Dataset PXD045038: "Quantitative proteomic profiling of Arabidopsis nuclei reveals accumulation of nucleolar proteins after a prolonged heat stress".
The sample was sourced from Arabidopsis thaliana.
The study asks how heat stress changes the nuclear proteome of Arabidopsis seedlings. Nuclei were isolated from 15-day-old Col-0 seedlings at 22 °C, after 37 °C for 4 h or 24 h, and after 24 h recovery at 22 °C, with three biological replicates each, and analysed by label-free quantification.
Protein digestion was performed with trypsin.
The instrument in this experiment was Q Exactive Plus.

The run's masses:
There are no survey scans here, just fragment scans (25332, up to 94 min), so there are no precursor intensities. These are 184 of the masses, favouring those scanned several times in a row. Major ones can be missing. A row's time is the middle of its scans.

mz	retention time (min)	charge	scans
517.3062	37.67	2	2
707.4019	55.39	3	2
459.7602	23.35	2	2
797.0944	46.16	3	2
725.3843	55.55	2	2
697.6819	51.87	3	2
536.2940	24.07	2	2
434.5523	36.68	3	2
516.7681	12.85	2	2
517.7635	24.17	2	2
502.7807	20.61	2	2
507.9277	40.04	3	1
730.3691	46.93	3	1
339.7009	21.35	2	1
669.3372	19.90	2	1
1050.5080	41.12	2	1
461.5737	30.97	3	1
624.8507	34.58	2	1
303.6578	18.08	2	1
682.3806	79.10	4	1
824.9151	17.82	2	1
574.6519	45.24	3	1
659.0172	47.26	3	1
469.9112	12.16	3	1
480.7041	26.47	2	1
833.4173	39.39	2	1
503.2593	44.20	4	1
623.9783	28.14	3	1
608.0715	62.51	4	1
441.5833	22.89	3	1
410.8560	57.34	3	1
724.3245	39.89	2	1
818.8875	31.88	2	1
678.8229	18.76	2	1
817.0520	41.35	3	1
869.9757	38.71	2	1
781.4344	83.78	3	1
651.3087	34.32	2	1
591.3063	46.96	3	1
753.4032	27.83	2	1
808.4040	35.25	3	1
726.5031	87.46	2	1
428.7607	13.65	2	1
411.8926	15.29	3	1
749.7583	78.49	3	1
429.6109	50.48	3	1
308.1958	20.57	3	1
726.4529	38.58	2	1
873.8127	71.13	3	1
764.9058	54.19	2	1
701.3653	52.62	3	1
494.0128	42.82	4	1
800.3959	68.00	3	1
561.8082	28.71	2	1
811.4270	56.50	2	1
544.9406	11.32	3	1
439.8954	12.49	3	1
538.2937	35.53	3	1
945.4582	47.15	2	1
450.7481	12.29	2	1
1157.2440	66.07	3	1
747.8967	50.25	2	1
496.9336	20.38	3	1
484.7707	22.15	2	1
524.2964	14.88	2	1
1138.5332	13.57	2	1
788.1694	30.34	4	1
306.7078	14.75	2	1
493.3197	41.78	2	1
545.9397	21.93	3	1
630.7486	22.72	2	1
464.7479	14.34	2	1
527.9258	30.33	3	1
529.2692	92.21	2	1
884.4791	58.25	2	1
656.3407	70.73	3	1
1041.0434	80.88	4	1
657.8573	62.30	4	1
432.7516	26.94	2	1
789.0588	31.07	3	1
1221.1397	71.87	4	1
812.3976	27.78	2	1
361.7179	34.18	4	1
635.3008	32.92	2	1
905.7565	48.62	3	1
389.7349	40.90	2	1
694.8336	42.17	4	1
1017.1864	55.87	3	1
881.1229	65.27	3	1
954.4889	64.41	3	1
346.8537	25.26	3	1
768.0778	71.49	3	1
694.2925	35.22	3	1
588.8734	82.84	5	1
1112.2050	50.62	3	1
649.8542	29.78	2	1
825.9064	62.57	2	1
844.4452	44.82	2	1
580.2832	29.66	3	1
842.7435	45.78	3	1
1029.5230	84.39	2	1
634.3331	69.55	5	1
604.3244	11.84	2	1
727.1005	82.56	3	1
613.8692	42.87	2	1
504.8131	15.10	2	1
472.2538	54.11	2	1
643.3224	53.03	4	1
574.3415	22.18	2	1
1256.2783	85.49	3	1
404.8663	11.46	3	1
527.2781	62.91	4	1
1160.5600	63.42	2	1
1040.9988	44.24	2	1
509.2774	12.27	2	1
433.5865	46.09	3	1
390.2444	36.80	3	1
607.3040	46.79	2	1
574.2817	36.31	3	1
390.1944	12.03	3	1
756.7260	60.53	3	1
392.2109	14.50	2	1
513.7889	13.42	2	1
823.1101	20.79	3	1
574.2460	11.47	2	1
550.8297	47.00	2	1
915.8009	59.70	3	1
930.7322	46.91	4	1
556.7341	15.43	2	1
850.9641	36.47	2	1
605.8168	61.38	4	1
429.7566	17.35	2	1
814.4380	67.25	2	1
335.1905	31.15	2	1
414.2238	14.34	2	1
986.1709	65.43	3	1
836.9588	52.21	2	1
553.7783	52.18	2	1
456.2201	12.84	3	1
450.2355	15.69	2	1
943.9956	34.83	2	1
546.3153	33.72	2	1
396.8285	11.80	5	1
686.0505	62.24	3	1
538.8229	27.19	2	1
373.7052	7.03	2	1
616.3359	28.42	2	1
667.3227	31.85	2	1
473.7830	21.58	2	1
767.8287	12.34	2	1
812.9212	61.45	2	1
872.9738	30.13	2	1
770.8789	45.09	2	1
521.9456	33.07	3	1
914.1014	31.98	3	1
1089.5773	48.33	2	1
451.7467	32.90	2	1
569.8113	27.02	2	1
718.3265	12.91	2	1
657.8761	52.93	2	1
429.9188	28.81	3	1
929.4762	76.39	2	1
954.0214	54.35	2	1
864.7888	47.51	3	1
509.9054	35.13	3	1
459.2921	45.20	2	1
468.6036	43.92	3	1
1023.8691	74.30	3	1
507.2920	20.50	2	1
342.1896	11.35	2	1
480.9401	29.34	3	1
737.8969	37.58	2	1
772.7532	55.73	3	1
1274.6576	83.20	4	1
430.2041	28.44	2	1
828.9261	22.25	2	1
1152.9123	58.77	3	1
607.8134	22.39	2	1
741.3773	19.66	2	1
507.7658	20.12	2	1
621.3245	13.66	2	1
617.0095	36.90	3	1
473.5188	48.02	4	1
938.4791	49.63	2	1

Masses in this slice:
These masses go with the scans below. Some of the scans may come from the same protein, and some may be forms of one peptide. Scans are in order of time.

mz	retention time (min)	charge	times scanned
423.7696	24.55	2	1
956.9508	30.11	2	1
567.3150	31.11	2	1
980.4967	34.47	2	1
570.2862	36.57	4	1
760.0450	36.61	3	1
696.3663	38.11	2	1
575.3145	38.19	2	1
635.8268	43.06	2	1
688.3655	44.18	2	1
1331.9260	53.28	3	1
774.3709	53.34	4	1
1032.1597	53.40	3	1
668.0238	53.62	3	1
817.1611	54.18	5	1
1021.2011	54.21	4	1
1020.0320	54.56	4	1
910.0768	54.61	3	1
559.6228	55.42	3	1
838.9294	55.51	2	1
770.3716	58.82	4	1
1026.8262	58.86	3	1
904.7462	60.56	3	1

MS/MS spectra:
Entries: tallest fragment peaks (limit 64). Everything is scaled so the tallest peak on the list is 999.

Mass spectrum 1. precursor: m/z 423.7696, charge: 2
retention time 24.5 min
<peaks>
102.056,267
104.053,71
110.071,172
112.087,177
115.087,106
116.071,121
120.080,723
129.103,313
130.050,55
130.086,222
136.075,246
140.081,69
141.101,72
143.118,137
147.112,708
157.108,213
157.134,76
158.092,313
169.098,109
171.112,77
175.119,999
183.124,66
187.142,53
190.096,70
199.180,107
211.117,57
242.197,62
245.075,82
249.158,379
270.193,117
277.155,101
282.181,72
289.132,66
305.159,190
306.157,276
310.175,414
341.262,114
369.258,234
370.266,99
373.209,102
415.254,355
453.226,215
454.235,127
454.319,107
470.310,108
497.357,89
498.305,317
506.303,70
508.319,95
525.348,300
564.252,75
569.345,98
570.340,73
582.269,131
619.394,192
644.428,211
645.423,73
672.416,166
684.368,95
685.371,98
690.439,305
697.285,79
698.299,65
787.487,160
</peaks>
Annotated peaks: 112.087 (imm. R-NH3) | 120.080 (imm. F) | 157.108 (y(1)-H2O) | 158.092 (y(1)-NH3) | 175.119 (y(1)) | 211.117 (b(2)-NH3) | 305.159 (y(2)-NH3) | 415.254 (precursor-NH3²⁺) | 454.319 (b(4)) | 497.357 (a(5)) | 506.303 (y(4)) | 508.319 (b(5)-NH3) | 525.348 (b(5)) | 619.394 (y(5)) | 644.428 (a(6)) | 672.416 (b(6)) | 690.439 (y(6))
Candidate sequences:
  RALLAFR (confident, 99%)

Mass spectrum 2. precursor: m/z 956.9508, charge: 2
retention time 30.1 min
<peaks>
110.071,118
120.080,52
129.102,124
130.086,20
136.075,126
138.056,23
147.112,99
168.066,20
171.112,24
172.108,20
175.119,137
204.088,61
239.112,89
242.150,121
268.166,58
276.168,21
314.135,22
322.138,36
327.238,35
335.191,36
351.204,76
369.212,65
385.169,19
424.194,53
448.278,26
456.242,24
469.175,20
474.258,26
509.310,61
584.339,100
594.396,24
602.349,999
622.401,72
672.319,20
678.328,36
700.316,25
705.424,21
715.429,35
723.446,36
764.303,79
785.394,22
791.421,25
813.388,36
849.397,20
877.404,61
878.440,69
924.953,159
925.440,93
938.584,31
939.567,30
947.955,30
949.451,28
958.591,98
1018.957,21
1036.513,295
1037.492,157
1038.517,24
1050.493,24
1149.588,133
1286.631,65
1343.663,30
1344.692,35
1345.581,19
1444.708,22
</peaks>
Annotated peaks: 110.071 (imm. H) | 136.075 (imm. Y) | 175.119 (y(1)) | 276.168 (y(2)) | 322.138 (b(3)) | 469.175 (b(4)) | 678.328 (y(5)) | 764.303 (b(7)) | 791.421 (y(6)) | 813.388 (b(8)-CH4SO) | 849.397 (a(8)) | 877.404 (b(8)) | 878.440 (y(7)) | 924.953 (precursor-CH4SO²⁺) | 947.955 (precursor-H2O²⁺) | 1036.513 (y(9)) | 1149.588 (y(10)) | 1286.631 (y(11)) | 1343.663 (y(12)) | 1444.708 (y(13))
Candidate sequences:
  TGYM[Oxidation]TGHISASIC[Carbamidomethyl]ELTR (confident, 99%)

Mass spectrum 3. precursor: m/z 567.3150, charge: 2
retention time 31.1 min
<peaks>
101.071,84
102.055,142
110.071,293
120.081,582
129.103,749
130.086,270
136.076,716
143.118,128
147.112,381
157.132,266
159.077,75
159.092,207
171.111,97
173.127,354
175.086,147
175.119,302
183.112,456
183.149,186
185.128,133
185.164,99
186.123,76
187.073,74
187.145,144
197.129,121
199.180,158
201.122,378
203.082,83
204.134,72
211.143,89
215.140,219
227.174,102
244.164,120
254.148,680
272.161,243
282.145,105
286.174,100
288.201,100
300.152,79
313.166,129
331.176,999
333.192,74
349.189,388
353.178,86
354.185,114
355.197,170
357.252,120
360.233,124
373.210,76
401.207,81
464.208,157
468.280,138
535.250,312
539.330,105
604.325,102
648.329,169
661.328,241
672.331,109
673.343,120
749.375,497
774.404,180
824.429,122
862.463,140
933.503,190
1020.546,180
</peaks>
Annotated peaks: 129.103 (y(1)-H2O) | 130.086 (y(1)-NH3) | 147.112 (y(1)) | 159.092 (imm. W) | 173.127 (a(2)) | 183.112 (b(2)-H2O) | 201.122 (b(2)) | 244.164 (a(3)) | 254.148 (b(3)-H2O) | 272.161 (b(3)) | 286.174 (int AIT) | 300.152 (int IAD) | 331.176 (y(2)-H2O) | 349.189 (y(2)) | 373.210 (int SAIT) | 464.208 (y(3)) | 468.280 (b(5)-H2O) | 535.250 (y(4)) | 648.329 (y(5)) | 749.375 (y(6)) | 862.463 (y(7)) | 933.503 (y(8)) | 1020.546 (y(9))
Candidate sequences:
  LSAITIADW[Oxidation]K (leaning, 75%)

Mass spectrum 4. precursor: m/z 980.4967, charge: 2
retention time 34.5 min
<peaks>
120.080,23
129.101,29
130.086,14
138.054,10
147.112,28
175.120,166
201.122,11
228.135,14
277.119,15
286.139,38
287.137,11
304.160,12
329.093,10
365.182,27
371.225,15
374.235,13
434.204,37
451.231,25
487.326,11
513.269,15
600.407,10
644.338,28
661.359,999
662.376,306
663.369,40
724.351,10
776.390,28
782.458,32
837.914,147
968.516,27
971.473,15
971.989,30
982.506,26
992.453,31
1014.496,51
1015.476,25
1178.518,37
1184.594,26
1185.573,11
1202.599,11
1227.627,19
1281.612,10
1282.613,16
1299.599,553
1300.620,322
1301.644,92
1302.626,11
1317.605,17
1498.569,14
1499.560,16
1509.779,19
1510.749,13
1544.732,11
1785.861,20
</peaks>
Annotated peaks: 120.080 (imm. F) | 175.120 (y(1)) | 228.135 (int IN) | 277.119 (int FE) | 286.139 (b(3)) | 287.137 (y(2)-NH3) | 304.160 (y(2)) | 434.204 (y(3)-NH3) | 451.231 (y(3)) | 513.269 (b(5)) | 644.338 (y(5)-NH3) | 661.359 (y(5)) | 724.351 (y(12)²⁺) | 776.390 (y(6)) | 782.458 (b(7)) | 837.914 (y(14)²⁺) | 968.516 (b(9)) | 971.473 (precursor-H2O²⁺) | 971.989 (precursor-NH3²⁺) | 992.453 (y(8)) | 1178.518 (y(10)) | 1184.594 (b(11)) | 1281.612 (b(12)-H2O) | 1282.613 (b(12)-NH3) | 1299.599 (b(12)) | 1317.605 (y(11)-NH3) | 1509.779 (b(14)) | 1544.732 (y(13)-NH3) | 1785.861 (b(16))
Candidate sequences:
  VADINLRGESEDPIFER (confident, 99%)

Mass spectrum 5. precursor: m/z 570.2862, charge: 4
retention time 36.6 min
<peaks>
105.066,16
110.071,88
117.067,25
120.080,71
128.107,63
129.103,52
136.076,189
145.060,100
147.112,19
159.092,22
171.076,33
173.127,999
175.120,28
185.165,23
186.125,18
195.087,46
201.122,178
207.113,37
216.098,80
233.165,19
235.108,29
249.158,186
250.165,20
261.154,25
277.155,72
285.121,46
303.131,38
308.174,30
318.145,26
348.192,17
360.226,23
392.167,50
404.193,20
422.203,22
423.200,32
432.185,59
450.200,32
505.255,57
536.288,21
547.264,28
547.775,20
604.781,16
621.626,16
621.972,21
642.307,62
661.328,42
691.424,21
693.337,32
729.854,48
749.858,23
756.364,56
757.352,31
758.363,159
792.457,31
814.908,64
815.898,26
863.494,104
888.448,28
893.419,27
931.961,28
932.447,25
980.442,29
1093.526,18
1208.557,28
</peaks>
Annotated peaks: 110.071 (imm. H) | 117.067 (int SG-CO) | 120.080 (imm. F) | 145.060 (int SG) | 173.127 (a(2)) | 175.120 (y(1)) | 195.087 (int GH) | 201.122 (b(2)) | 207.113 (int SF-CO) | 216.098 (int SGA) | 235.108 (int SF) | 303.131 (int SGAS) | 308.174 (int IGH) | 348.192 (int SFI) | 392.167 (y(3)) | 423.200 (int GHLD) | 505.255 (y(4)) | 547.264 (y(9)²⁺) | 604.781 (y(10)²⁺) | 642.307 (y(5)) | 661.328 (y(11)²⁺) | 693.337 (y(19)³⁺) | 729.854 (y(12)²⁺) | 749.858 (y(13)-NH3²⁺) | 756.364 (y(6)) | 758.363 (y(13)²⁺) | 814.908 (y(14)²⁺) | 888.448 (y(15)²⁺) | 893.419 (y(7)) | 931.961 (y(16)²⁺) | 980.442 (y(8)) | 1093.526 (y(9)) | 1208.557 (y(10))
Candidate sequences:
  SISGASFIGHLDLSHNHLC[Carbamidomethyl]GR (confident, 99%)

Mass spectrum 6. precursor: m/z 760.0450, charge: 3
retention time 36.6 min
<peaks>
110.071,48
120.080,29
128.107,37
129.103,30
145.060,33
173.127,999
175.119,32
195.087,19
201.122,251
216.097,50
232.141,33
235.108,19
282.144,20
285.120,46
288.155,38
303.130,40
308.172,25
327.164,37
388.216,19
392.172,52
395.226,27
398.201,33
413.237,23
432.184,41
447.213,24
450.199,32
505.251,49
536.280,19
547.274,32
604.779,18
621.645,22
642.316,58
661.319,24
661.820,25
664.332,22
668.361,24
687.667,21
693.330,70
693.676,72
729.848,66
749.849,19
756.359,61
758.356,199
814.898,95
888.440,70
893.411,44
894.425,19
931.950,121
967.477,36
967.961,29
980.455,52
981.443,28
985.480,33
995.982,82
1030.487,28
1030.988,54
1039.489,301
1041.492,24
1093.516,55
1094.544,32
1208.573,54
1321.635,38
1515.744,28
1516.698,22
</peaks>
The same neutral mass as scan 5, at another charge and at about the same time. Recurring here: scan 5's y(10), y(10)²⁺, y(11)²⁺, y(12)²⁺, y(13)²⁺, y(14)²⁺, y(15)²⁺ and y(16)²⁺.
Annotated peaks: 110.071 (imm. H) | 120.080 (imm. F) | 145.060 (int SG) | 173.127 (a(2)) | 175.119 (y(1)) | 195.087 (int GH) | 201.122 (b(2)) | 216.097 (int SGA) | 232.141 (y(2)) | 235.108 (int SF) | 288.155 (b(3)) | 303.130 (int SGAS) | 308.172 (int IGH) | 327.164 (b(4)-H2O) | 392.172 (y(3)) | 398.201 (b(5)-H2O) | 447.213 (y(7)²⁺) | 505.251 (y(4)) | 547.274 (y(9)²⁺) | 604.779 (y(10)²⁺) | 642.316 (y(5)) | 661.319 (y(11)²⁺) | 661.820 (y(11)²⁺ isotope) | 729.848 (y(12)²⁺) | 749.849 (y(13)-NH3²⁺) | 756.359 (y(6)) | 758.356 (y(13)²⁺) | 814.898 (y(14)²⁺) | 888.440 (y(15)²⁺) | 893.411 (y(7)) | 931.950 (y(16)²⁺) | 967.477 (y(17)²⁺) | 980.455 (y(8)) | 995.982 (y(18)²⁺) | 1030.487 (y(19)-H2O²⁺) | 1030.988 (y(19)-NH3²⁺) | 1039.489 (y(19)²⁺) | 1093.516 (y(9)) | 1208.573 (y(10)) | 1321.635 (y(11)) | 1515.744 (y(13))
Candidate sequences:
  SISGASFIGHLDLSHNHLC[Carbamidomethyl]GR (confident, 99%)

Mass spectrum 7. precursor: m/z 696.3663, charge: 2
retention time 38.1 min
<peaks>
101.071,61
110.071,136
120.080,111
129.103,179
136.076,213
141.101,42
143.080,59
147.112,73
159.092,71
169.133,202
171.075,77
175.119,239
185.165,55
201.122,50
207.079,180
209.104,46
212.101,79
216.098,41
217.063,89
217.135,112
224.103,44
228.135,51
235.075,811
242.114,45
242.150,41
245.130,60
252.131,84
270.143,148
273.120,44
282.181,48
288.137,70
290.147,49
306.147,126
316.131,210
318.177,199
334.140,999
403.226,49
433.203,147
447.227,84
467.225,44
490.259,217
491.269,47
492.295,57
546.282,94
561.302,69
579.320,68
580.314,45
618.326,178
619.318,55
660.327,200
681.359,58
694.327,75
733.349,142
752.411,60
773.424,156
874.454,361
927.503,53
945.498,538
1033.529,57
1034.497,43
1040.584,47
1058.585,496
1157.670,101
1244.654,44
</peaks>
Annotated peaks: 129.103 (y(1)-H2O) | 147.112 (y(1)) | 171.075 (b(2)-CH4SO) | 207.079 (a(2)) | 217.063 (b(2)-H2O) | 228.135 (int LN) | 235.075 (b(2)) | 270.143 (b(3)-CH4SO) | 306.147 (a(3)) | 316.131 (b(3)-H2O) | 318.177 (y(3)) | 334.140 (b(3)) | 433.203 (y(4)) | 447.227 (b(4)) | 546.282 (y(5)) | 579.320 (y(11)²⁺) | 619.318 (b(6)) | 660.327 (y(6)) | 773.424 (y(7)) | 874.454 (y(8)) | 927.503 (y(9)-H2O) | 945.498 (y(9)) | 1040.584 (y(10)-H2O) | 1058.585 (y(10)) | 1157.670 (y(11))
Candidate sequences:
  M[Oxidation]SVLATLNLDGNK (confident, 99%)
Further peaks fit a co-eluting peptide: IGIAHSPAWFEAHDLADSQDGASIDR (4+), giving 175.119 (y(1)) | 290.147 (y(2)) | 403.226 (y(3)) | 490.259 (y(4)) | 492.295 (b(5)) | 561.302 (y(5)) | 733.349 (y(7))

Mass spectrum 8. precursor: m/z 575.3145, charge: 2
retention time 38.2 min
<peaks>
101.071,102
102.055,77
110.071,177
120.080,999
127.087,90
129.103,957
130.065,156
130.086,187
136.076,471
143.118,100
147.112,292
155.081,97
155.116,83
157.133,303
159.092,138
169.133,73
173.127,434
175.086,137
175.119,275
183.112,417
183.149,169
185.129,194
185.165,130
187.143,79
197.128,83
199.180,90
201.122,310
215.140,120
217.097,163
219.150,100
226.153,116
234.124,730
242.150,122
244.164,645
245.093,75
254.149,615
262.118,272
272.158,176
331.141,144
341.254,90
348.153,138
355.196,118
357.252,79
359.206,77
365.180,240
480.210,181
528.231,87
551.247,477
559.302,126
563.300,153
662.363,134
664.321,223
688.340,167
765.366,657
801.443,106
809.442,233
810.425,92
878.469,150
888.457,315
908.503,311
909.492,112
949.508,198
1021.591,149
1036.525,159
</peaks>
Annotated peaks: 129.103 (y(1)-H2O) | 130.086 (y(1)-NH3) | 147.112 (y(1)) | 159.092 (imm. W) | 173.127 (a(2)) | 183.112 (b(2)-H2O) | 201.122 (b(2)) | 244.164 (a(3)) | 254.149 (b(3)-H2O) | 272.158 (b(3)) | 348.153 (y(2)-NH3) | 365.180 (y(2)) | 480.210 (y(3)) | 551.247 (y(4)) | 664.321 (y(5)) | 765.366 (y(6)) | 878.469 (y(7)) | 949.508 (y(8)) | 1036.525 (y(9))
Candidate sequences:
  LSAITIADW[Dioxidation]K (fairly confident, 90%)

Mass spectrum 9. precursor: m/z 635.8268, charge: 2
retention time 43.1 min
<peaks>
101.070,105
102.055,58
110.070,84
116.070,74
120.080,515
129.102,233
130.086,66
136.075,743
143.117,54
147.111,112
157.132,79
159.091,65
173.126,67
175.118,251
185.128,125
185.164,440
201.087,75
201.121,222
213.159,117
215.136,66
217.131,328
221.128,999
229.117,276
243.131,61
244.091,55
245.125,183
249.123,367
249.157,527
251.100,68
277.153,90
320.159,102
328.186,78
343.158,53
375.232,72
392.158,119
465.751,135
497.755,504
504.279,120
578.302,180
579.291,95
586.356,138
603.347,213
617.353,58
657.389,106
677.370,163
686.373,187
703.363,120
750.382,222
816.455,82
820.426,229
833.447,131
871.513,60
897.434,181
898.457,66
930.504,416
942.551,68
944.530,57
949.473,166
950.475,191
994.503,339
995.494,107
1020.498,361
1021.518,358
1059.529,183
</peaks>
Annotated peaks: 102.055 (imm. E) | 120.080 (imm. F) | 136.075 (imm. Y) | 175.118 (y(1)) | 245.125 (y(2)-NH3) | 249.157 (a(2)) | 277.153 (b(2)) | 375.232 (y(3)) | 497.755 (y(8)²⁺) | 504.279 (y(4)) | 579.291 (y(9)²⁺) | 603.347 (y(5)) | 750.382 (y(6)) | 833.447 (y(7)-CH4SO) | 930.504 (y(8)-CH4SO) | 994.503 (y(8))
Candidate sequences:
  IYPFM[Oxidation]VELSR (confident, 99%)

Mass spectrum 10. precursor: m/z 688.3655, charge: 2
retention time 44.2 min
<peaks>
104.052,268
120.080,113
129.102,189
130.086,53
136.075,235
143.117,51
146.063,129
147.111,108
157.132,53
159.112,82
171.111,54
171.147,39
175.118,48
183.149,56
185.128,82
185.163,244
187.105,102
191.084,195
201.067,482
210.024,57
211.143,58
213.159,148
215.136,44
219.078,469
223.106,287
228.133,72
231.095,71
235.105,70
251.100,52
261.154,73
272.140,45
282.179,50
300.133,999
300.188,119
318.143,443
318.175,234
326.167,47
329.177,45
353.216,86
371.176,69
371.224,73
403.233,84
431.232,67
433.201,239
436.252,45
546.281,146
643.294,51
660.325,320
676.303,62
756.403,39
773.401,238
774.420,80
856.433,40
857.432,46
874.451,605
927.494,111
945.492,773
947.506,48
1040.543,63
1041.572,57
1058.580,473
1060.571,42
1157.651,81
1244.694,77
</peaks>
Relative to scan 7, the neutral mass is about 16.00 Da lighter. Shared peaks include scan 7's y(3), y(4), y(5), y(6), y(8), y(9), y(10) and y(11). Shifted by that mass: scan 7's b(2) to 219.078, b(3) to 318.143, b(4) to 431.232.
Annotated peaks: 104.052 (imm. M) | 129.102 (y(1)-H2O) | 130.086 (y(1)-NH3) | 147.111 (y(1)) | 157.132 (int LA-CO) | 159.112 (int SV-CO) | 185.128 (int LA) | 185.163 (int VL-CO) | 187.105 (int SV) | 191.084 (a(2)) | 201.067 (b(2)-H2O) | 213.159 (int VL) | 215.136 (int TL) | 219.078 (b(2)) | 228.133 (int LN) | 261.154 (y(2)) | 282.179 (int SVL-H2O) | 300.133 (b(3)-H2O) | 300.188 (int SVL) | 318.143 (b(3)) | 318.175 (y(3)) | 329.177 (int TLN) | 371.224 (int SVLA) | 403.233 (a(4)) | 431.232 (b(4)) | 433.201 (y(4)) | 546.281 (y(5)) | 643.294 (y(6)-NH3) | 660.325 (y(6)) | 756.403 (y(7)-NH3) | 773.401 (y(7)) | 856.433 (y(8)-H2O) | 857.432 (y(8)-NH3) | 874.451 (y(8)) | 927.494 (y(9)-H2O) | 945.492 (y(9)) | 1040.543 (b(10)-H2O) | 1041.572 (y(10)-NH3) | 1058.580 (y(10)) | 1157.651 (y(11)) | 1244.694 (y(12))
Candidate sequences:
  MSVLATLNLDGNK (confident, 99%)

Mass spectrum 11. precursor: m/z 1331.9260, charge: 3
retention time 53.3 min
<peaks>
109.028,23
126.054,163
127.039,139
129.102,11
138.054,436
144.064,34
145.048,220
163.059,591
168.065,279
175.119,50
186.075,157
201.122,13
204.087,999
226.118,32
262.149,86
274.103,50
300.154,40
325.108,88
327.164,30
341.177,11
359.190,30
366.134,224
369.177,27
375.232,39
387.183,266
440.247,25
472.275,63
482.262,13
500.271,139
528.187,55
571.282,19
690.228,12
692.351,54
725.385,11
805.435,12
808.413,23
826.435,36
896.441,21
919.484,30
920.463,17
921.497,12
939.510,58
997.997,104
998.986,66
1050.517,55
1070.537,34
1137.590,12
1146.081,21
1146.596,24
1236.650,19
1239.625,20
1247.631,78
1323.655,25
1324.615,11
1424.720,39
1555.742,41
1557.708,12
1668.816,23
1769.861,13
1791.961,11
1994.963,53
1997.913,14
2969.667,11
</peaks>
Annotated peaks: 138.054 (HexNAc fragment) | 144.064 (HexNAc fragment) | 168.065 (HexNAc-2H2O) | 175.119 (y(1)) | 186.075 (HexNAc-H2O) | 201.122 (b(2)) | 204.087 (HexNAc) | 226.118 (int PQ) | 262.149 (y(2)) | 274.103 (int SGE) | 300.154 (int GEI) | 327.164 (int PQT) | 359.190 (a(4)) | 366.134 (HexHexNAc) | 369.177 (b(4)-H2O) | 375.232 (y(3)) | 387.183 (b(4)) | 440.247 (int IPQT) | 472.275 (a(5)) | 482.262 (b(5)-H2O) | 500.271 (b(5)) | 528.187 (Hex2HexNAc) | 725.385 (b(7)) | 808.413 (b(8)-H2O) | 826.435 (b(8)) | 896.441 (y(16)²⁺) | 921.497 (b(9)-H2O) | 939.510 (b(9)) | 1070.537 (b(10)) | 1146.081 (Y0²⁺) | 1247.631 (Y1²⁺)
Candidate sequences:
  ISGEIPQTLMTSSVMNLN[Glycan:HexNAc2Hex8]LSR (fairly confident, 90%)

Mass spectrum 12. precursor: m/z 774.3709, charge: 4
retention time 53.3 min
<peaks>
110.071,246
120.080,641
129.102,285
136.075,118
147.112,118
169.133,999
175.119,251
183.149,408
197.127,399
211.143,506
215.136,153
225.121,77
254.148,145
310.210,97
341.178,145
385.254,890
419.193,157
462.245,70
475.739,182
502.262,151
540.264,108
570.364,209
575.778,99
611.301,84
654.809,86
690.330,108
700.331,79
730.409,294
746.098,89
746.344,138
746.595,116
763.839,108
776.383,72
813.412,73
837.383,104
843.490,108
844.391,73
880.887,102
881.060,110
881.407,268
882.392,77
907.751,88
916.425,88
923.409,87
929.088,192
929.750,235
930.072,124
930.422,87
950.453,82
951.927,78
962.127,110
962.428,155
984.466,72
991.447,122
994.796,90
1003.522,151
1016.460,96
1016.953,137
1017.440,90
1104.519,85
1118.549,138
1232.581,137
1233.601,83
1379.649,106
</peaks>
Annotated peaks: 110.071 (imm. H) | 120.080 (imm. F) | 169.133 (int PV-CO) | 175.119 (y(1)) | 183.149 (a(2)) | 197.127 (int PV) | 211.143 (b(2)) | 254.148 (int PVG) | 310.210 (b(3)) | 385.254 (y(3)) | 475.739 (b(9)²⁺) | 502.262 (y(8)²⁺) | 570.364 (y(5)) | 690.330 (y(11)²⁺) | 730.409 (y(6)) | 746.098 (y(26)⁴⁺) | 746.344 (y(26)⁴⁺ isotope) | 746.595 (y(26)⁴⁺ 2nd isotope) | 763.839 (y(12)²⁺) | 813.412 (b(8)) | 837.383 (y(13)²⁺) | 843.490 (y(7)) | 880.887 (y(14)²⁺) | 881.060 (y(22)³⁺) | 916.425 (y(15)²⁺) | 929.088 (y(24)³⁺) | 951.927 (y(16)²⁺) | 962.127 (y(25)³⁺) | 1003.522 (y(8)) | 1016.460 (y(17)²⁺) | 1016.953 (y(17)²⁺ isotope) | 1118.549 (y(9)) | 1232.581 (y(10)) | 1379.649 (y(11))
Candidate sequences:
  IPVGSPFDHLEAASFM[Oxidation]FNDC[Carbamidomethyl]LC[Carbamidomethyl]GKPLR (confident, 99%)

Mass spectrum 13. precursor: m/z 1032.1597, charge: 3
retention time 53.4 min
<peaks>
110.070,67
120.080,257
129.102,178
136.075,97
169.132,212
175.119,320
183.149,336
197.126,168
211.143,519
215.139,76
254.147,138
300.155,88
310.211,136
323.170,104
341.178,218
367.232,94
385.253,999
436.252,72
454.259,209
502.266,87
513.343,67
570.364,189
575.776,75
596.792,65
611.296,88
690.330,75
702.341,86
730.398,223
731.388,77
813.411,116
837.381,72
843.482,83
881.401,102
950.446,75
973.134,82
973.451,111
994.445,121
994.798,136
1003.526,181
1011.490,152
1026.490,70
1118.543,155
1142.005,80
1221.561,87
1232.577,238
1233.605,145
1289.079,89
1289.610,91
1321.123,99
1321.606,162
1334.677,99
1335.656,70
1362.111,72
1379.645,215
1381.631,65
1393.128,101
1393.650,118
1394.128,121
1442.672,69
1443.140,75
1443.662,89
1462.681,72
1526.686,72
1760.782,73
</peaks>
Same neutral mass as scan 12, at another charge and at about the same time. The peaks in common include that scan's y(7), y(8), y(8)²⁺, y(9), y(10), y(11), y(11)²⁺ and y(13)²⁺.
Annotated peaks: 110.070 (imm. H) | 120.080 (imm. F) | 169.132 (int PV-CO) | 175.119 (y(1)) | 183.149 (a(2)) | 197.126 (int PV) | 211.143 (b(2)) | 254.147 (int PVG) | 310.211 (b(3)) | 341.178 (int PVGS) | 367.232 (b(4)) | 385.253 (y(3)) | 436.252 (b(5)-H2O) | 454.259 (b(5)) | 502.266 (y(8)²⁺) | 513.343 (y(4)) | 570.364 (y(5)) | 596.792 (b(11)²⁺) | 690.330 (y(11)²⁺) | 702.341 (b(14)-H2O²⁺) | 730.398 (y(6)) | 813.411 (b(8)) | 837.381 (y(13)²⁺) | 843.482 (y(7)) | 1003.526 (y(8)) | 1026.490 (precursor-NH3³⁺) | 1118.543 (y(9)) | 1232.577 (y(10)) | 1334.677 (b(13)) | 1379.645 (y(11)) | 1393.128 (y(24)²⁺) | 1442.672 (y(25)²⁺) | 1462.681 (y(12)-CH4SO) | 1526.686 (y(12)) | 1760.782 (y(14))
Candidate sequences:
  IPVGSPFDHLEAASFM[Oxidation]FNDC[Carbamidomethyl]LC[Carbamidomethyl]GKPLR (confident, 99%)

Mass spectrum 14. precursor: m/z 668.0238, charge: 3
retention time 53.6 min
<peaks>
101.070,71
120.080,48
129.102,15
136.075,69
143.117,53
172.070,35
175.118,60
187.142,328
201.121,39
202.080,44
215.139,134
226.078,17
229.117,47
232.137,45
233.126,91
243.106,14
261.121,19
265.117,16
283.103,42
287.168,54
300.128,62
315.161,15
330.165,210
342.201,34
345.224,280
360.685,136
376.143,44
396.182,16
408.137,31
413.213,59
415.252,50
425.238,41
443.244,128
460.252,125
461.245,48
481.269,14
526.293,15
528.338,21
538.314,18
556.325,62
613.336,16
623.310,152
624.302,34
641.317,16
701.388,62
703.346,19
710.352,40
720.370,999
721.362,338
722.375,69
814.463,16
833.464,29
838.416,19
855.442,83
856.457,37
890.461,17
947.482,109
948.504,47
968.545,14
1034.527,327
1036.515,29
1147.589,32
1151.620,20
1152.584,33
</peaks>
Annotated peaks: 101.070 (imm. Q) | 136.075 (imm. Y) | 172.070 (int GN) | 175.118 (y(1)) | 187.142 (a(2)) | 201.121 (int IS) | 202.080 (int SGG) | 215.139 (b(2)) | 229.117 (int LD) | 232.137 (y(2)) | 233.126 (int PY-CO) | 243.106 (int NQ) | 261.121 (int PY) | 300.128 (int GNQ) | 330.165 (b(3)) | 342.201 (int LDL) | 345.224 (y(3)) | 360.685 (y(6)²⁺) | 413.213 (int IGNQ) | 415.252 (a(4)) | 425.238 (b(4)-H2O) | 443.244 (b(4)) | 460.252 (y(4)) | 528.338 (a(5)) | 538.314 (b(5)-H2O) | 556.325 (b(5)) | 623.310 (y(5)) | 703.346 (y(6)-NH3) | 720.370 (y(6)) | 833.464 (y(7)) | 838.416 (b(8)-NH3) | 855.442 (b(8)) | 890.461 (y(8)) | 947.482 (y(9)) | 968.545 (b(9)) | 1034.527 (y(10)) | 1147.589 (y(11)) | 1151.620 (b(12)-H2O) | 1152.584 (b(12)-NH3)
Candidate sequences:
  TLDLIGNQISGGIPYDIGR (confident, 99%)

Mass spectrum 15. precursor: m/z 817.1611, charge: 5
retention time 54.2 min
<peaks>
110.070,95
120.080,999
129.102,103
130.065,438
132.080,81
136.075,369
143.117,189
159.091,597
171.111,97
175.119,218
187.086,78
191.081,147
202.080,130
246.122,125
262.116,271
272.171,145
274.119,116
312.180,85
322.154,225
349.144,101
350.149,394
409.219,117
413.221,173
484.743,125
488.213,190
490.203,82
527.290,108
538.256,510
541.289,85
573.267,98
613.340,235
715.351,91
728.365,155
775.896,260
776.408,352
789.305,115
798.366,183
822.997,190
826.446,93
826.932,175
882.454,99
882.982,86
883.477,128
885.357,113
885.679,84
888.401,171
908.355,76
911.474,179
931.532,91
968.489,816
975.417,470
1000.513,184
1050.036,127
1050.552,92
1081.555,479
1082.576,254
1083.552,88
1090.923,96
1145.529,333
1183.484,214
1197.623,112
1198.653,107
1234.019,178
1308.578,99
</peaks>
Annotated peaks: 110.070 (imm. H) | 120.080 (imm. F) | 136.075 (imm. Y) | 143.117 (int LG-CO) | 159.091 (imm. W) | 171.111 (int LG) | 175.119 (y(1)) | 202.080 (int NS) | 246.122 (int SW-CO) | 262.116 (int FN) | 274.119 (int SW) | 312.180 (y(2)) | 322.154 (int WY-CO) | 350.149 (int WY) | 409.219 (b(4)) | 413.221 (y(3)) | 484.743 (b(9)²⁺) | 488.213 (y(8)²⁺) | 538.256 (b(5)) | 541.289 (b(10)²⁺) | 573.267 (y(10)²⁺) | 613.340 (y(5)) | 715.351 (b(13)²⁺) | 728.365 (y(6)) | 789.305 (y(19)³⁺) | 798.366 (b(7)) | 822.997 (y(20)³⁺) | 888.401 (y(7)) | 911.474 (b(8)) | 968.489 (b(9)) | 975.417 (y(8)) | 1081.555 (b(10)) | 1090.923 (y(17)²⁺) | 1145.529 (y(10)) | 1183.484 (y(19)²⁺) | 1234.019 (y(20)²⁺) | 1308.578 (y(11))
Candidate sequences:
  SALHEPYLGIFNSWTGQDC[Carbamidomethyl]C[Carbamidomethyl]HNWYGISC[Carbamidomethyl]DSLTHR (confident, 99%)

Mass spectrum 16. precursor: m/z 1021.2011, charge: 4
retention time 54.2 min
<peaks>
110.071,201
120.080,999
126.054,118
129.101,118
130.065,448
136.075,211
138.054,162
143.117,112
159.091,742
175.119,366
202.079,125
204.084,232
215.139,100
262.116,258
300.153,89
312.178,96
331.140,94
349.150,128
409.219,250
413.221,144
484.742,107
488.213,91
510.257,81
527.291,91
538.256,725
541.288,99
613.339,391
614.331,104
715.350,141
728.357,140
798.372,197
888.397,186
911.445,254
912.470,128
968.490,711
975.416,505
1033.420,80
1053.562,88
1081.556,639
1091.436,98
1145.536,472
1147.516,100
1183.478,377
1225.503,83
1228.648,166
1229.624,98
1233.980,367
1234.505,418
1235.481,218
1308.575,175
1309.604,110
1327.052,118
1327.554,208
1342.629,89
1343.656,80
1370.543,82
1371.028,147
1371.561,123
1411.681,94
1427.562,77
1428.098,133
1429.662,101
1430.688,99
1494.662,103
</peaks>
Same neutral mass as scan 15, at another charge and at about the same time. Shared peaks include scan 15's y(5), y(6), y(7), y(8), y(8)²⁺, y(10), y(11) and y(19)²⁺.
Annotated peaks: 110.071 (imm. H) | 120.080 (imm. F) | 136.075 (imm. Y) | 159.091 (imm. W) | 175.119 (y(1)) | 202.079 (int NS) | 215.139 (int LT) | 262.116 (int FN) | 312.178 (y(2)) | 331.140 (int FNS-H2O) | 349.150 (int FNS) | 409.219 (b(4)) | 413.221 (y(3)) | 484.742 (b(9)²⁺) | 488.213 (y(8)²⁺) | 538.256 (b(5)) | 541.288 (b(10)²⁺) | 613.339 (y(5)) | 715.350 (b(13)²⁺) | 728.357 (y(6)) | 798.372 (b(7)) | 888.397 (y(7)) | 911.445 (b(8)) | 968.490 (b(9)) | 975.416 (y(8)) | 1033.420 (y(16)²⁺) | 1053.562 (a(10)) | 1081.556 (b(10)) | 1145.536 (y(10)) | 1183.478 (y(19)²⁺) | 1225.503 (y(20)-NH3²⁺) | 1228.648 (b(11)) | 1233.980 (y(20)²⁺) | 1308.575 (y(11)) | 1327.052 (y(21)²⁺) | 1327.554 (y(21)²⁺ isotope) | 1370.543 (y(22)²⁺) | 1411.681 (b(13)-H2O) | 1427.562 (y(23)²⁺) | 1494.662 (y(12))
Candidate sequences:
  SALHEPYLGIFNSWTGQDC[Carbamidomethyl]C[Carbamidomethyl]HNWYGISC[Carbamidomethyl]DSLTHR (confident, 99%)

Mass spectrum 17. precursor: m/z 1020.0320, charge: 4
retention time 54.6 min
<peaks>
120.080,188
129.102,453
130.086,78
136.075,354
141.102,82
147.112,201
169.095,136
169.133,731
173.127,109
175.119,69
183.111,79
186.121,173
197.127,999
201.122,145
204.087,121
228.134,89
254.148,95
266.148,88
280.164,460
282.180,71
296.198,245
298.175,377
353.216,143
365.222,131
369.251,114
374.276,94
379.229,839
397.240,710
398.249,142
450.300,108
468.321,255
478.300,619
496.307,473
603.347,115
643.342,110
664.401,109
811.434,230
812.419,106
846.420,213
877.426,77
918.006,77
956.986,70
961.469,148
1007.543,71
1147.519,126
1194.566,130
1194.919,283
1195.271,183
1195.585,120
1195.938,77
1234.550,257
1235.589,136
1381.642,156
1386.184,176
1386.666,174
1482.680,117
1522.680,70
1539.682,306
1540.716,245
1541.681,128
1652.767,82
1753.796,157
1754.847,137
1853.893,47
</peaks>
Annotated peaks: 120.080 (imm. F) | 129.102 (y(1)-H2O) | 130.086 (y(1)-NH3) | 136.075 (imm. Y) | 141.102 (int PA-CO) | 147.112 (y(1)) | 169.095 (int PA) | 169.133 (a(2)) | 173.127 (int VT-CO) | 183.111 (int VT-H2O) | 186.121 (int GK) | 197.127 (b(2)) | 201.122 (int VT) | 228.134 (int LN) | 266.148 (int PAP) | 280.164 (int PVT-H2O) | 296.198 (b(3)) | 298.175 (int PVT) | 369.251 (a(4)) | 374.276 (y(3)) | 379.229 (b(4)-H2O) | 397.240 (b(4)) | 478.300 (b(5)-H2O) | 496.307 (b(5)) | 603.347 (y(5)) | 664.401 (b(7)) | 846.420 (y(7)) | 877.426 (y(15)²⁺) | 918.006 (b(20)²⁺) | 961.469 (y(8)) | 1147.519 (y(9)) | 1234.550 (y(10)) | 1235.589 (y(22)-H2O²⁺) | 1381.642 (y(11)) | 1386.184 (y(25)²⁺) | 1482.680 (y(12)) | 1522.680 (y(13)-NH3) | 1539.682 (y(13)) | 1652.767 (y(14))
Candidate sequences:
  VPVTVPAPVSSSGKPVSSSALNYVTLGTFSWDQDNDKVK (confident, 99%)

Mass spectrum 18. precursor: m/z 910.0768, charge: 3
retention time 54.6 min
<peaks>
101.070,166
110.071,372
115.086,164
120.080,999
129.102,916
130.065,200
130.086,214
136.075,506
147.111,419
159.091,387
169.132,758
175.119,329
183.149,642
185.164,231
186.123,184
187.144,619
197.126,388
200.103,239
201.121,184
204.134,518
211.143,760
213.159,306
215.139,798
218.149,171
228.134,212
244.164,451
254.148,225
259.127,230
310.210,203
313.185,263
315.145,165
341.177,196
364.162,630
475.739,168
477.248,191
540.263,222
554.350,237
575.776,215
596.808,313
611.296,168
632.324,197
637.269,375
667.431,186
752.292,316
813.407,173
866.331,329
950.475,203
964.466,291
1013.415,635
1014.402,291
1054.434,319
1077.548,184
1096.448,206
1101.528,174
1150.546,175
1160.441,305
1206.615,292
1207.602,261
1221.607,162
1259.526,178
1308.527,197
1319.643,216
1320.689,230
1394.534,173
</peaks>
Relative to scan 12, the neutral mass is about 366.25 Da lighter. Shared peaks include scan 12's b(2), b(3), b(8) and b(9)²⁺. Shifted by that mass: scan 12's y(6) to 364.162 (y(3) here), y(7) to 477.248 (y(4) here), y(8) to 637.269 (y(5) here), y(9) to 752.292 (y(6) here), y(10) to 866.331 (y(7) here).
Annotated peaks: 110.071 (imm. H) | 120.080 (imm. F) | 129.102 (y(1)-H2O) | 130.086 (y(1)-NH3) | 147.111 (y(1)) | 183.149 (a(2)) | 186.123 (y(2)-H2O) | 204.134 (y(2)) | 211.143 (b(2)) | 254.148 (int PVG) | 310.210 (b(3)) | 341.177 (int PVGS) | 364.162 (y(3)) | 475.739 (b(9)²⁺) | 477.248 (y(4)) | 596.808 (b(11)²⁺) | 632.324 (b(12)²⁺) | 637.269 (y(5)) | 752.292 (y(6)) | 813.407 (b(8)) | 866.331 (y(7)) | 950.475 (b(9)) | 1013.415 (y(8)) | 1096.448 (y(9)-CH4SO) | 1160.441 (y(9)) | 1259.526 (y(22)²⁺) | 1394.534 (y(11))
Candidate sequences:
  IPVGSPFDHLEAASFM[Oxidation]FNDC[Carbamidomethyl]LC[Carbamidomethyl]GK (confident, 99%)

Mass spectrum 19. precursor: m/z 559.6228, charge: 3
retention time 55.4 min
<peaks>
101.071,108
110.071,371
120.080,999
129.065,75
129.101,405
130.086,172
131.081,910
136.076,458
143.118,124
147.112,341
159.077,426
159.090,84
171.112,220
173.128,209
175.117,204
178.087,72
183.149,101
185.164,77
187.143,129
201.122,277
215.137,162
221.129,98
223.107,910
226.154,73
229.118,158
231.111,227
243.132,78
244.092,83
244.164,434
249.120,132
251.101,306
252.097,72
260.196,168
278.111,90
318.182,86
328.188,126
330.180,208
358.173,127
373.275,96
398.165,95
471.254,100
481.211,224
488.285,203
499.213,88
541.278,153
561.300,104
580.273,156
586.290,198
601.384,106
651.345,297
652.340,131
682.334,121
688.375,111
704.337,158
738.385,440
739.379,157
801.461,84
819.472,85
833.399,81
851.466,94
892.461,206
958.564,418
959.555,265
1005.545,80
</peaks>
Annotated peaks: 120.080 (imm. F) | 129.101 (y(1)-H2O) | 130.086 (y(1)-NH3) | 136.076 (imm. Y) | 147.112 (y(1)) | 223.107 (a(2)) | 251.101 (b(2)) | 260.196 (y(2)) | 398.165 (b(3)) | 471.254 (y(4)-NH3) | 481.211 (b(4)-H2O) | 488.285 (y(4)) | 499.213 (b(4)) | 580.273 (b(5)-H2O) | 651.345 (y(5)) | 738.385 (y(6)) | 851.466 (y(7))
Candidate sequences:
  SYFTVLDLSYNNLK (confident, 99%)

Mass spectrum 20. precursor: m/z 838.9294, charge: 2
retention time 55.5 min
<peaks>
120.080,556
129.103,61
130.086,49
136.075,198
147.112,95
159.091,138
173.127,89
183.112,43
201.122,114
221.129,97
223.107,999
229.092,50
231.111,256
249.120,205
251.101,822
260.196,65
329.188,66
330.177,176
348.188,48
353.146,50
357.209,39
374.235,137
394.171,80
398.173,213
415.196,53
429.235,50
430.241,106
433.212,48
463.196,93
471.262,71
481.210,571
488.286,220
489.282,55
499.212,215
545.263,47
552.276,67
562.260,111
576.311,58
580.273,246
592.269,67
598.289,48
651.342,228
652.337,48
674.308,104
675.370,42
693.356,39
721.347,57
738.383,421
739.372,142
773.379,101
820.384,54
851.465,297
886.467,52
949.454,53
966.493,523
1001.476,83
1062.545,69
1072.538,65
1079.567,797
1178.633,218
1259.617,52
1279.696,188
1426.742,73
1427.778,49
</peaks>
The same neutral mass as scan 19, in a different charge state and at about the same time. The peaks in common include that scan's b(3), b(4), y(1), y(2), y(4), y(5), y(6) and y(7).
Annotated peaks: 120.080 (imm. F) | 129.103 (y(1)-H2O) | 130.086 (y(1)-NH3) | 136.075 (imm. Y) | 147.112 (y(1)) | 173.127 (int TV-CO) | 183.112 (int TV-H2O) | 201.122 (int TV) | 221.129 (int FT-CO) | 223.107 (a(2)) | 229.092 (int NN) | 231.111 (int FT-H2O) | 249.120 (int FT) | 251.101 (b(2)) | 260.196 (y(2)) | 330.177 (int FTV-H2O) | 348.188 (int FTV) | 357.209 (y(3)-NH3) | 374.235 (y(3)) | 398.173 (b(3)) | 429.235 (int TVLD) | 471.262 (y(4)-NH3) | 481.210 (b(4)-H2O) | 488.286 (y(4)) | 499.212 (b(4)) | 580.273 (b(5)-H2O) | 598.289 (b(5)) | 651.342 (y(5)) | 693.356 (b(6)-H2O) | 721.347 (y(6)-NH3) | 738.383 (y(6)) | 851.465 (y(7)) | 949.454 (y(8)-NH3) | 966.493 (y(8)) | 1062.545 (y(9)-NH3) | 1079.567 (y(9)) | 1178.633 (y(10)) | 1279.696 (y(11)) | 1426.742 (y(12))
Candidate sequences:
  SYFTVLDLSYNNLK (confident, 99%)
Further peaks fit a co-eluting peptide: KGYNIVGNIGDQWADLVEDTPGR (3+), giving 430.241 (y(4)) | 545.263 (y(5)) | 576.311 (b(5)) | 674.308 (y(6)) | 773.379 (y(7))

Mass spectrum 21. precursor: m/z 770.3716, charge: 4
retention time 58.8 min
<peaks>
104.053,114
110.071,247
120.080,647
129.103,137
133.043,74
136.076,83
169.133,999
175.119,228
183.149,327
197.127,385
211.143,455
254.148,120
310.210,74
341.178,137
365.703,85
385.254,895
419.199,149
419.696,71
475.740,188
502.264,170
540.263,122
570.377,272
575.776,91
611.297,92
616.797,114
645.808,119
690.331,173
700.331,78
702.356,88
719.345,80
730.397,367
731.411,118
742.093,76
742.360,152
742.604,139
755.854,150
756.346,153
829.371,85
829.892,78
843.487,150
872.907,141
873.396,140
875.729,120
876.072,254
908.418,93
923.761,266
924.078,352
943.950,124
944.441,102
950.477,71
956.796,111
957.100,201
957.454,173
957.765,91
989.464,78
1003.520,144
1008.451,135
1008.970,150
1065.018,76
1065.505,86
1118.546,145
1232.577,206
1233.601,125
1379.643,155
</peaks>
Compared with scan 12, the neutral mass is about 16.00 Da lighter. The peaks in common include scan 12's y(6), y(7), y(8), y(8)²⁺, y(9), y(10), y(11) and y(11)²⁺. Shifted by that mass, divided by the ion's charge: that scan's y(12)²⁺ to 755.854, y(13)²⁺ to 829.371, y(14)²⁺ to 872.907, y(15)²⁺ to 908.418, y(17)²⁺ to 1008.451.
Annotated peaks: 104.053 (imm. M) | 110.071 (imm. H) | 120.080 (imm. F) | 133.043 (imm. C(cam)) | 169.133 (int PV-CO) | 175.119 (y(1)) | 183.149 (a(2)) | 197.127 (int PV) | 211.143 (b(2)) | 254.148 (int PVG) | 310.210 (b(3)) | 365.703 (y(6)²⁺) | 385.254 (y(3)) | 475.740 (b(9)²⁺) | 502.264 (y(8)²⁺) | 570.377 (y(5)) | 616.797 (y(10)²⁺) | 690.331 (y(11)²⁺) | 702.356 (b(14)-H2O²⁺) | 730.397 (y(6)) | 755.854 (y(12)²⁺) | 829.371 (y(13)²⁺) | 843.487 (y(7)) | 872.907 (y(14)²⁺) | 875.729 (y(22)³⁺) | 908.418 (y(15)²⁺) | 923.761 (y(24)³⁺) | 943.950 (y(16)²⁺) | 950.477 (b(9)) | 956.796 (y(25)³⁺) | 1003.520 (y(8)) | 1008.451 (y(17)²⁺) | 1065.018 (y(18)²⁺) | 1118.546 (y(9)) | 1232.577 (y(10)) | 1379.643 (y(11))
Candidate sequences:
  IPVGSPFDHLEAASFMFNDC[Carbamidomethyl]LC[Carbamidomethyl]GKPLR (confident, 99%)

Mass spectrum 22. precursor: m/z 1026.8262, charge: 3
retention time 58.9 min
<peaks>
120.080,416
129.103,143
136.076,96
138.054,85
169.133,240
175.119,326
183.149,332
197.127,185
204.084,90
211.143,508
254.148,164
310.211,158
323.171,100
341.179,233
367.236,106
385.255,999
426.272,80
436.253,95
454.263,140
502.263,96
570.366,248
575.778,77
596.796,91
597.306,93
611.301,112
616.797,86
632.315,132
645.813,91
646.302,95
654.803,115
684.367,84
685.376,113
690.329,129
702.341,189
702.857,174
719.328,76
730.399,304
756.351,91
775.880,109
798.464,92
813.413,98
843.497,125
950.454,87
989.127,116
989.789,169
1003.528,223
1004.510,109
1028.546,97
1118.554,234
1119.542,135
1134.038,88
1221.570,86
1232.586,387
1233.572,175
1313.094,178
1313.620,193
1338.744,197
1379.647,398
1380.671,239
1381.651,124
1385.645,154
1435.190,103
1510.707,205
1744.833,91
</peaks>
The same neutral mass as scan 21, in a different charge state and at about the same time. Shared peaks include that scan's y(7), y(8), y(8)²⁺, y(9), y(10), y(10)²⁺, y(11) and y(11)²⁺.
Annotated peaks: 120.080 (imm. F) | 169.133 (int PV-CO) | 175.119 (y(1)) | 183.149 (a(2)) | 197.127 (int PV) | 211.143 (b(2)) | 254.148 (int PVG) | 310.211 (b(3)) | 341.179 (int PVGS) | 367.236 (b(4)) | 385.255 (y(3)) | 426.272 (a(5)) | 436.253 (b(5)-H2O) | 454.263 (b(5)) | 502.263 (y(8)²⁺) | 570.366 (y(5)) | 596.796 (b(11)²⁺) | 616.797 (y(10)²⁺) | 632.315 (b(12)²⁺) | 690.329 (y(11)²⁺) | 702.341 (b(14)-H2O²⁺) | 730.399 (y(6)) | 775.880 (b(15)-H2O²⁺) | 813.413 (b(8)) | 843.497 (y(7)) | 950.454 (b(9)) | 989.127 (y(26)³⁺) | 1003.528 (y(8)) | 1118.554 (y(9)) | 1232.586 (y(10)) | 1313.094 (y(22)²⁺) | 1379.647 (y(11)) | 1510.707 (y(12))
Candidate sequences:
  IPVGSPFDHLEAASFMFNDC[Carbamidomethyl]LC[Carbamidomethyl]GKPLR (confident, 99%)

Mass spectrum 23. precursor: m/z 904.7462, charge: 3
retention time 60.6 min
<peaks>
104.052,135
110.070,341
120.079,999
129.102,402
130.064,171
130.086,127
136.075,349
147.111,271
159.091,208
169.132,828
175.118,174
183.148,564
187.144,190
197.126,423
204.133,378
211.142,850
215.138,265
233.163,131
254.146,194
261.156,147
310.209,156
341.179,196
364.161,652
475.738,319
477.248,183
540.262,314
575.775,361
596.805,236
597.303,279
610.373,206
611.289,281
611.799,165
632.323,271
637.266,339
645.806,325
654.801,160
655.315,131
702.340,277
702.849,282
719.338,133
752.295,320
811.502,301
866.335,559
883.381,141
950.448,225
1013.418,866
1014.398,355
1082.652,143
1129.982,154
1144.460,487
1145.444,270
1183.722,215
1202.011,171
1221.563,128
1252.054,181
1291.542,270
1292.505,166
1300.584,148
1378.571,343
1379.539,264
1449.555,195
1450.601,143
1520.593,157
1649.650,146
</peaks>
Relative to scan 18, the neutral mass is about 15.99 Da lighter. Shared peaks include that scan's b(12)²⁺, y(1), y(2), y(3), y(4), y(6), y(7) and y(8). Shifted by that mass: scan 18's y(9) to 1144.460, y(11) to 1378.571.
Annotated peaks: 104.052 (imm. M) | 110.070 (imm. H) | 120.079 (imm. F) | 129.102 (y(1)-H2O) | 130.086 (y(1)-NH3) | 147.111 (y(1)) | 169.132 (int PV-CO) | 183.148 (a(2)) | 197.126 (int PV) | 204.133 (y(2)) | 211.142 (b(2)) | 310.209 (b(3)) | 341.179 (int PVGS) | 364.161 (y(3)) | 475.738 (b(9)²⁺) | 477.248 (y(4)) | 596.805 (b(11)²⁺) | 597.303 (b(11)²⁺ isotope) | 632.323 (b(12)²⁺) | 637.266 (y(10)-H2O²⁺) | 702.340 (b(14)-H2O²⁺) | 752.295 (y(6)) | 866.335 (y(7)) | 1013.418 (y(8)) | 1129.982 (y(19)²⁺) | 1144.460 (y(9)) | 1202.011 (y(21)²⁺) | 1291.542 (y(10)) | 1378.571 (y(11)) | 1649.650 (y(14))
Candidate sequences:
  IPVGSPFDHLEAASFMFNDC[Carbamidomethyl]LC[Carbamidomethyl]GK (confident, 99%)

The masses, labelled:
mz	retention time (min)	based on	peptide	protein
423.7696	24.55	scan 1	RALLAFR	Leucine-rich repeat (LRR) family protein (Q9LT39)
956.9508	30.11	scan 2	TGYM[Oxidation]TGHISASIC[Carbamidomethyl]ELTR	Leucine-rich repeat (LRR) family protein (Q9LT39)
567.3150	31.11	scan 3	LSAITIADW[Oxidation]K (uncertain)	Leucine-rich repeat (LRR) family protein (Q9LT39), if the peptide is right
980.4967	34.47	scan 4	VADINLRGESEDPIFER	Leucine-rich repeat (LRR) family protein (Q9LT39)
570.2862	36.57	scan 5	SISGASFIGHLDLSHNHLC[Carbamidomethyl]GR	Leucine-rich repeat (LRR) family protein (Q9LT39)
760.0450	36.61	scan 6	SISGASFIGHLDLSHNHLC[Carbamidomethyl]GR	Leucine-rich repeat (LRR) family protein (Q9LT39)
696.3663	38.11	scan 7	M[Oxidation]SVLATLNLDGNK	Leucine-rich repeat (LRR) family protein (Q9LT39)
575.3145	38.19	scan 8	LSAITIADW[Dioxidation]K	Leucine-rich repeat (LRR) family protein (Q9LT39)
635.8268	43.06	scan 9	IYPFM[Oxidation]VELSR	CDSP32
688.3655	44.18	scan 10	MSVLATLNLDGNK	Leucine-rich repeat (LRR) family protein (Q9LT39)
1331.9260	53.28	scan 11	ISGEIPQTLMTSSVMNLN[Glycan:HexNAc2Hex8]LSR	Leucine-rich repeat (LRR) family protein (Q9LT39)
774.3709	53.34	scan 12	IPVGSPFDHLEAASFM[Oxidation]FNDC[Carbamidomethyl]LC[Carbamidomethyl]GKPLR	Leucine-rich repeat (LRR) family protein (Q9LT39)
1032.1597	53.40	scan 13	IPVGSPFDHLEAASFM[Oxidation]FNDC[Carbamidomethyl]LC[Carbamidomethyl]GKPLR	Leucine-rich repeat (LRR) family protein (Q9LT39)
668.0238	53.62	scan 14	TLDLIGNQISGGIPYDIGR	Leucine-rich repeat (LRR) family protein (Q9LT39)
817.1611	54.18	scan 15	SALHEPYLGIFNSWTGQDC[Carbamidomethyl]C[Carbamidomethyl]HNWYGISC[Carbamidomethyl]DSLTHR	Leucine-rich repeat (LRR) family protein (Q9LT39)
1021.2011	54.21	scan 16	SALHEPYLGIFNSWTGQDC[Carbamidomethyl]C[Carbamidomethyl]HNWYGISC[Carbamidomethyl]DSLTHR	Leucine-rich repeat (LRR) family protein (Q9LT39)
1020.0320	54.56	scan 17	VPVTVPAPVSSSGKPVSSSALNYVTLGTFSWDQDNDKVK	Calcyclin-binding protein (F4I4Q9)
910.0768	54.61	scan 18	IPVGSPFDHLEAASFM[Oxidation]FNDC[Carbamidomethyl]LC[Carbamidomethyl]GK	Leucine-rich repeat (LRR) family protein (Q9LT39)
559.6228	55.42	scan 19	SYFTVLDLSYNNLK	Leucine-rich repeat (LRR) family protein (Q9LT39)
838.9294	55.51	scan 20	SYFTVLDLSYNNLK	Leucine-rich repeat (LRR) family protein (Q9LT39)
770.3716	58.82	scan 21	IPVGSPFDHLEAASFMFNDC[Carbamidomethyl]LC[Carbamidomethyl]GKPLR	Leucine-rich repeat (LRR) family protein (Q9LT39)
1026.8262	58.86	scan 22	IPVGSPFDHLEAASFMFNDC[Carbamidomethyl]LC[Carbamidomethyl]GKPLR	Leucine-rich repeat (LRR) family protein (Q9LT39)
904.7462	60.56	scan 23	IPVGSPFDHLEAASFMFNDC[Carbamidomethyl]LC[Carbamidomethyl]GK	Leucine-rich repeat (LRR) family protein (Q9LT39)

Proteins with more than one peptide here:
- Scans 1, 2, 4, 5, 6, 7, 8, 10, 11, 12, 13, 14, 15, 16, 18, 19, 20, 21, 22 and 23: 12 peptides of Leucine-rich repeat (LRR) family protein (At3g20820, Q9LT39). These scans cover residues 26-83, 87-113, 131-149, 246-279, 294-307 and 313-360 of its 365 residues. Scan 3 may belong here too.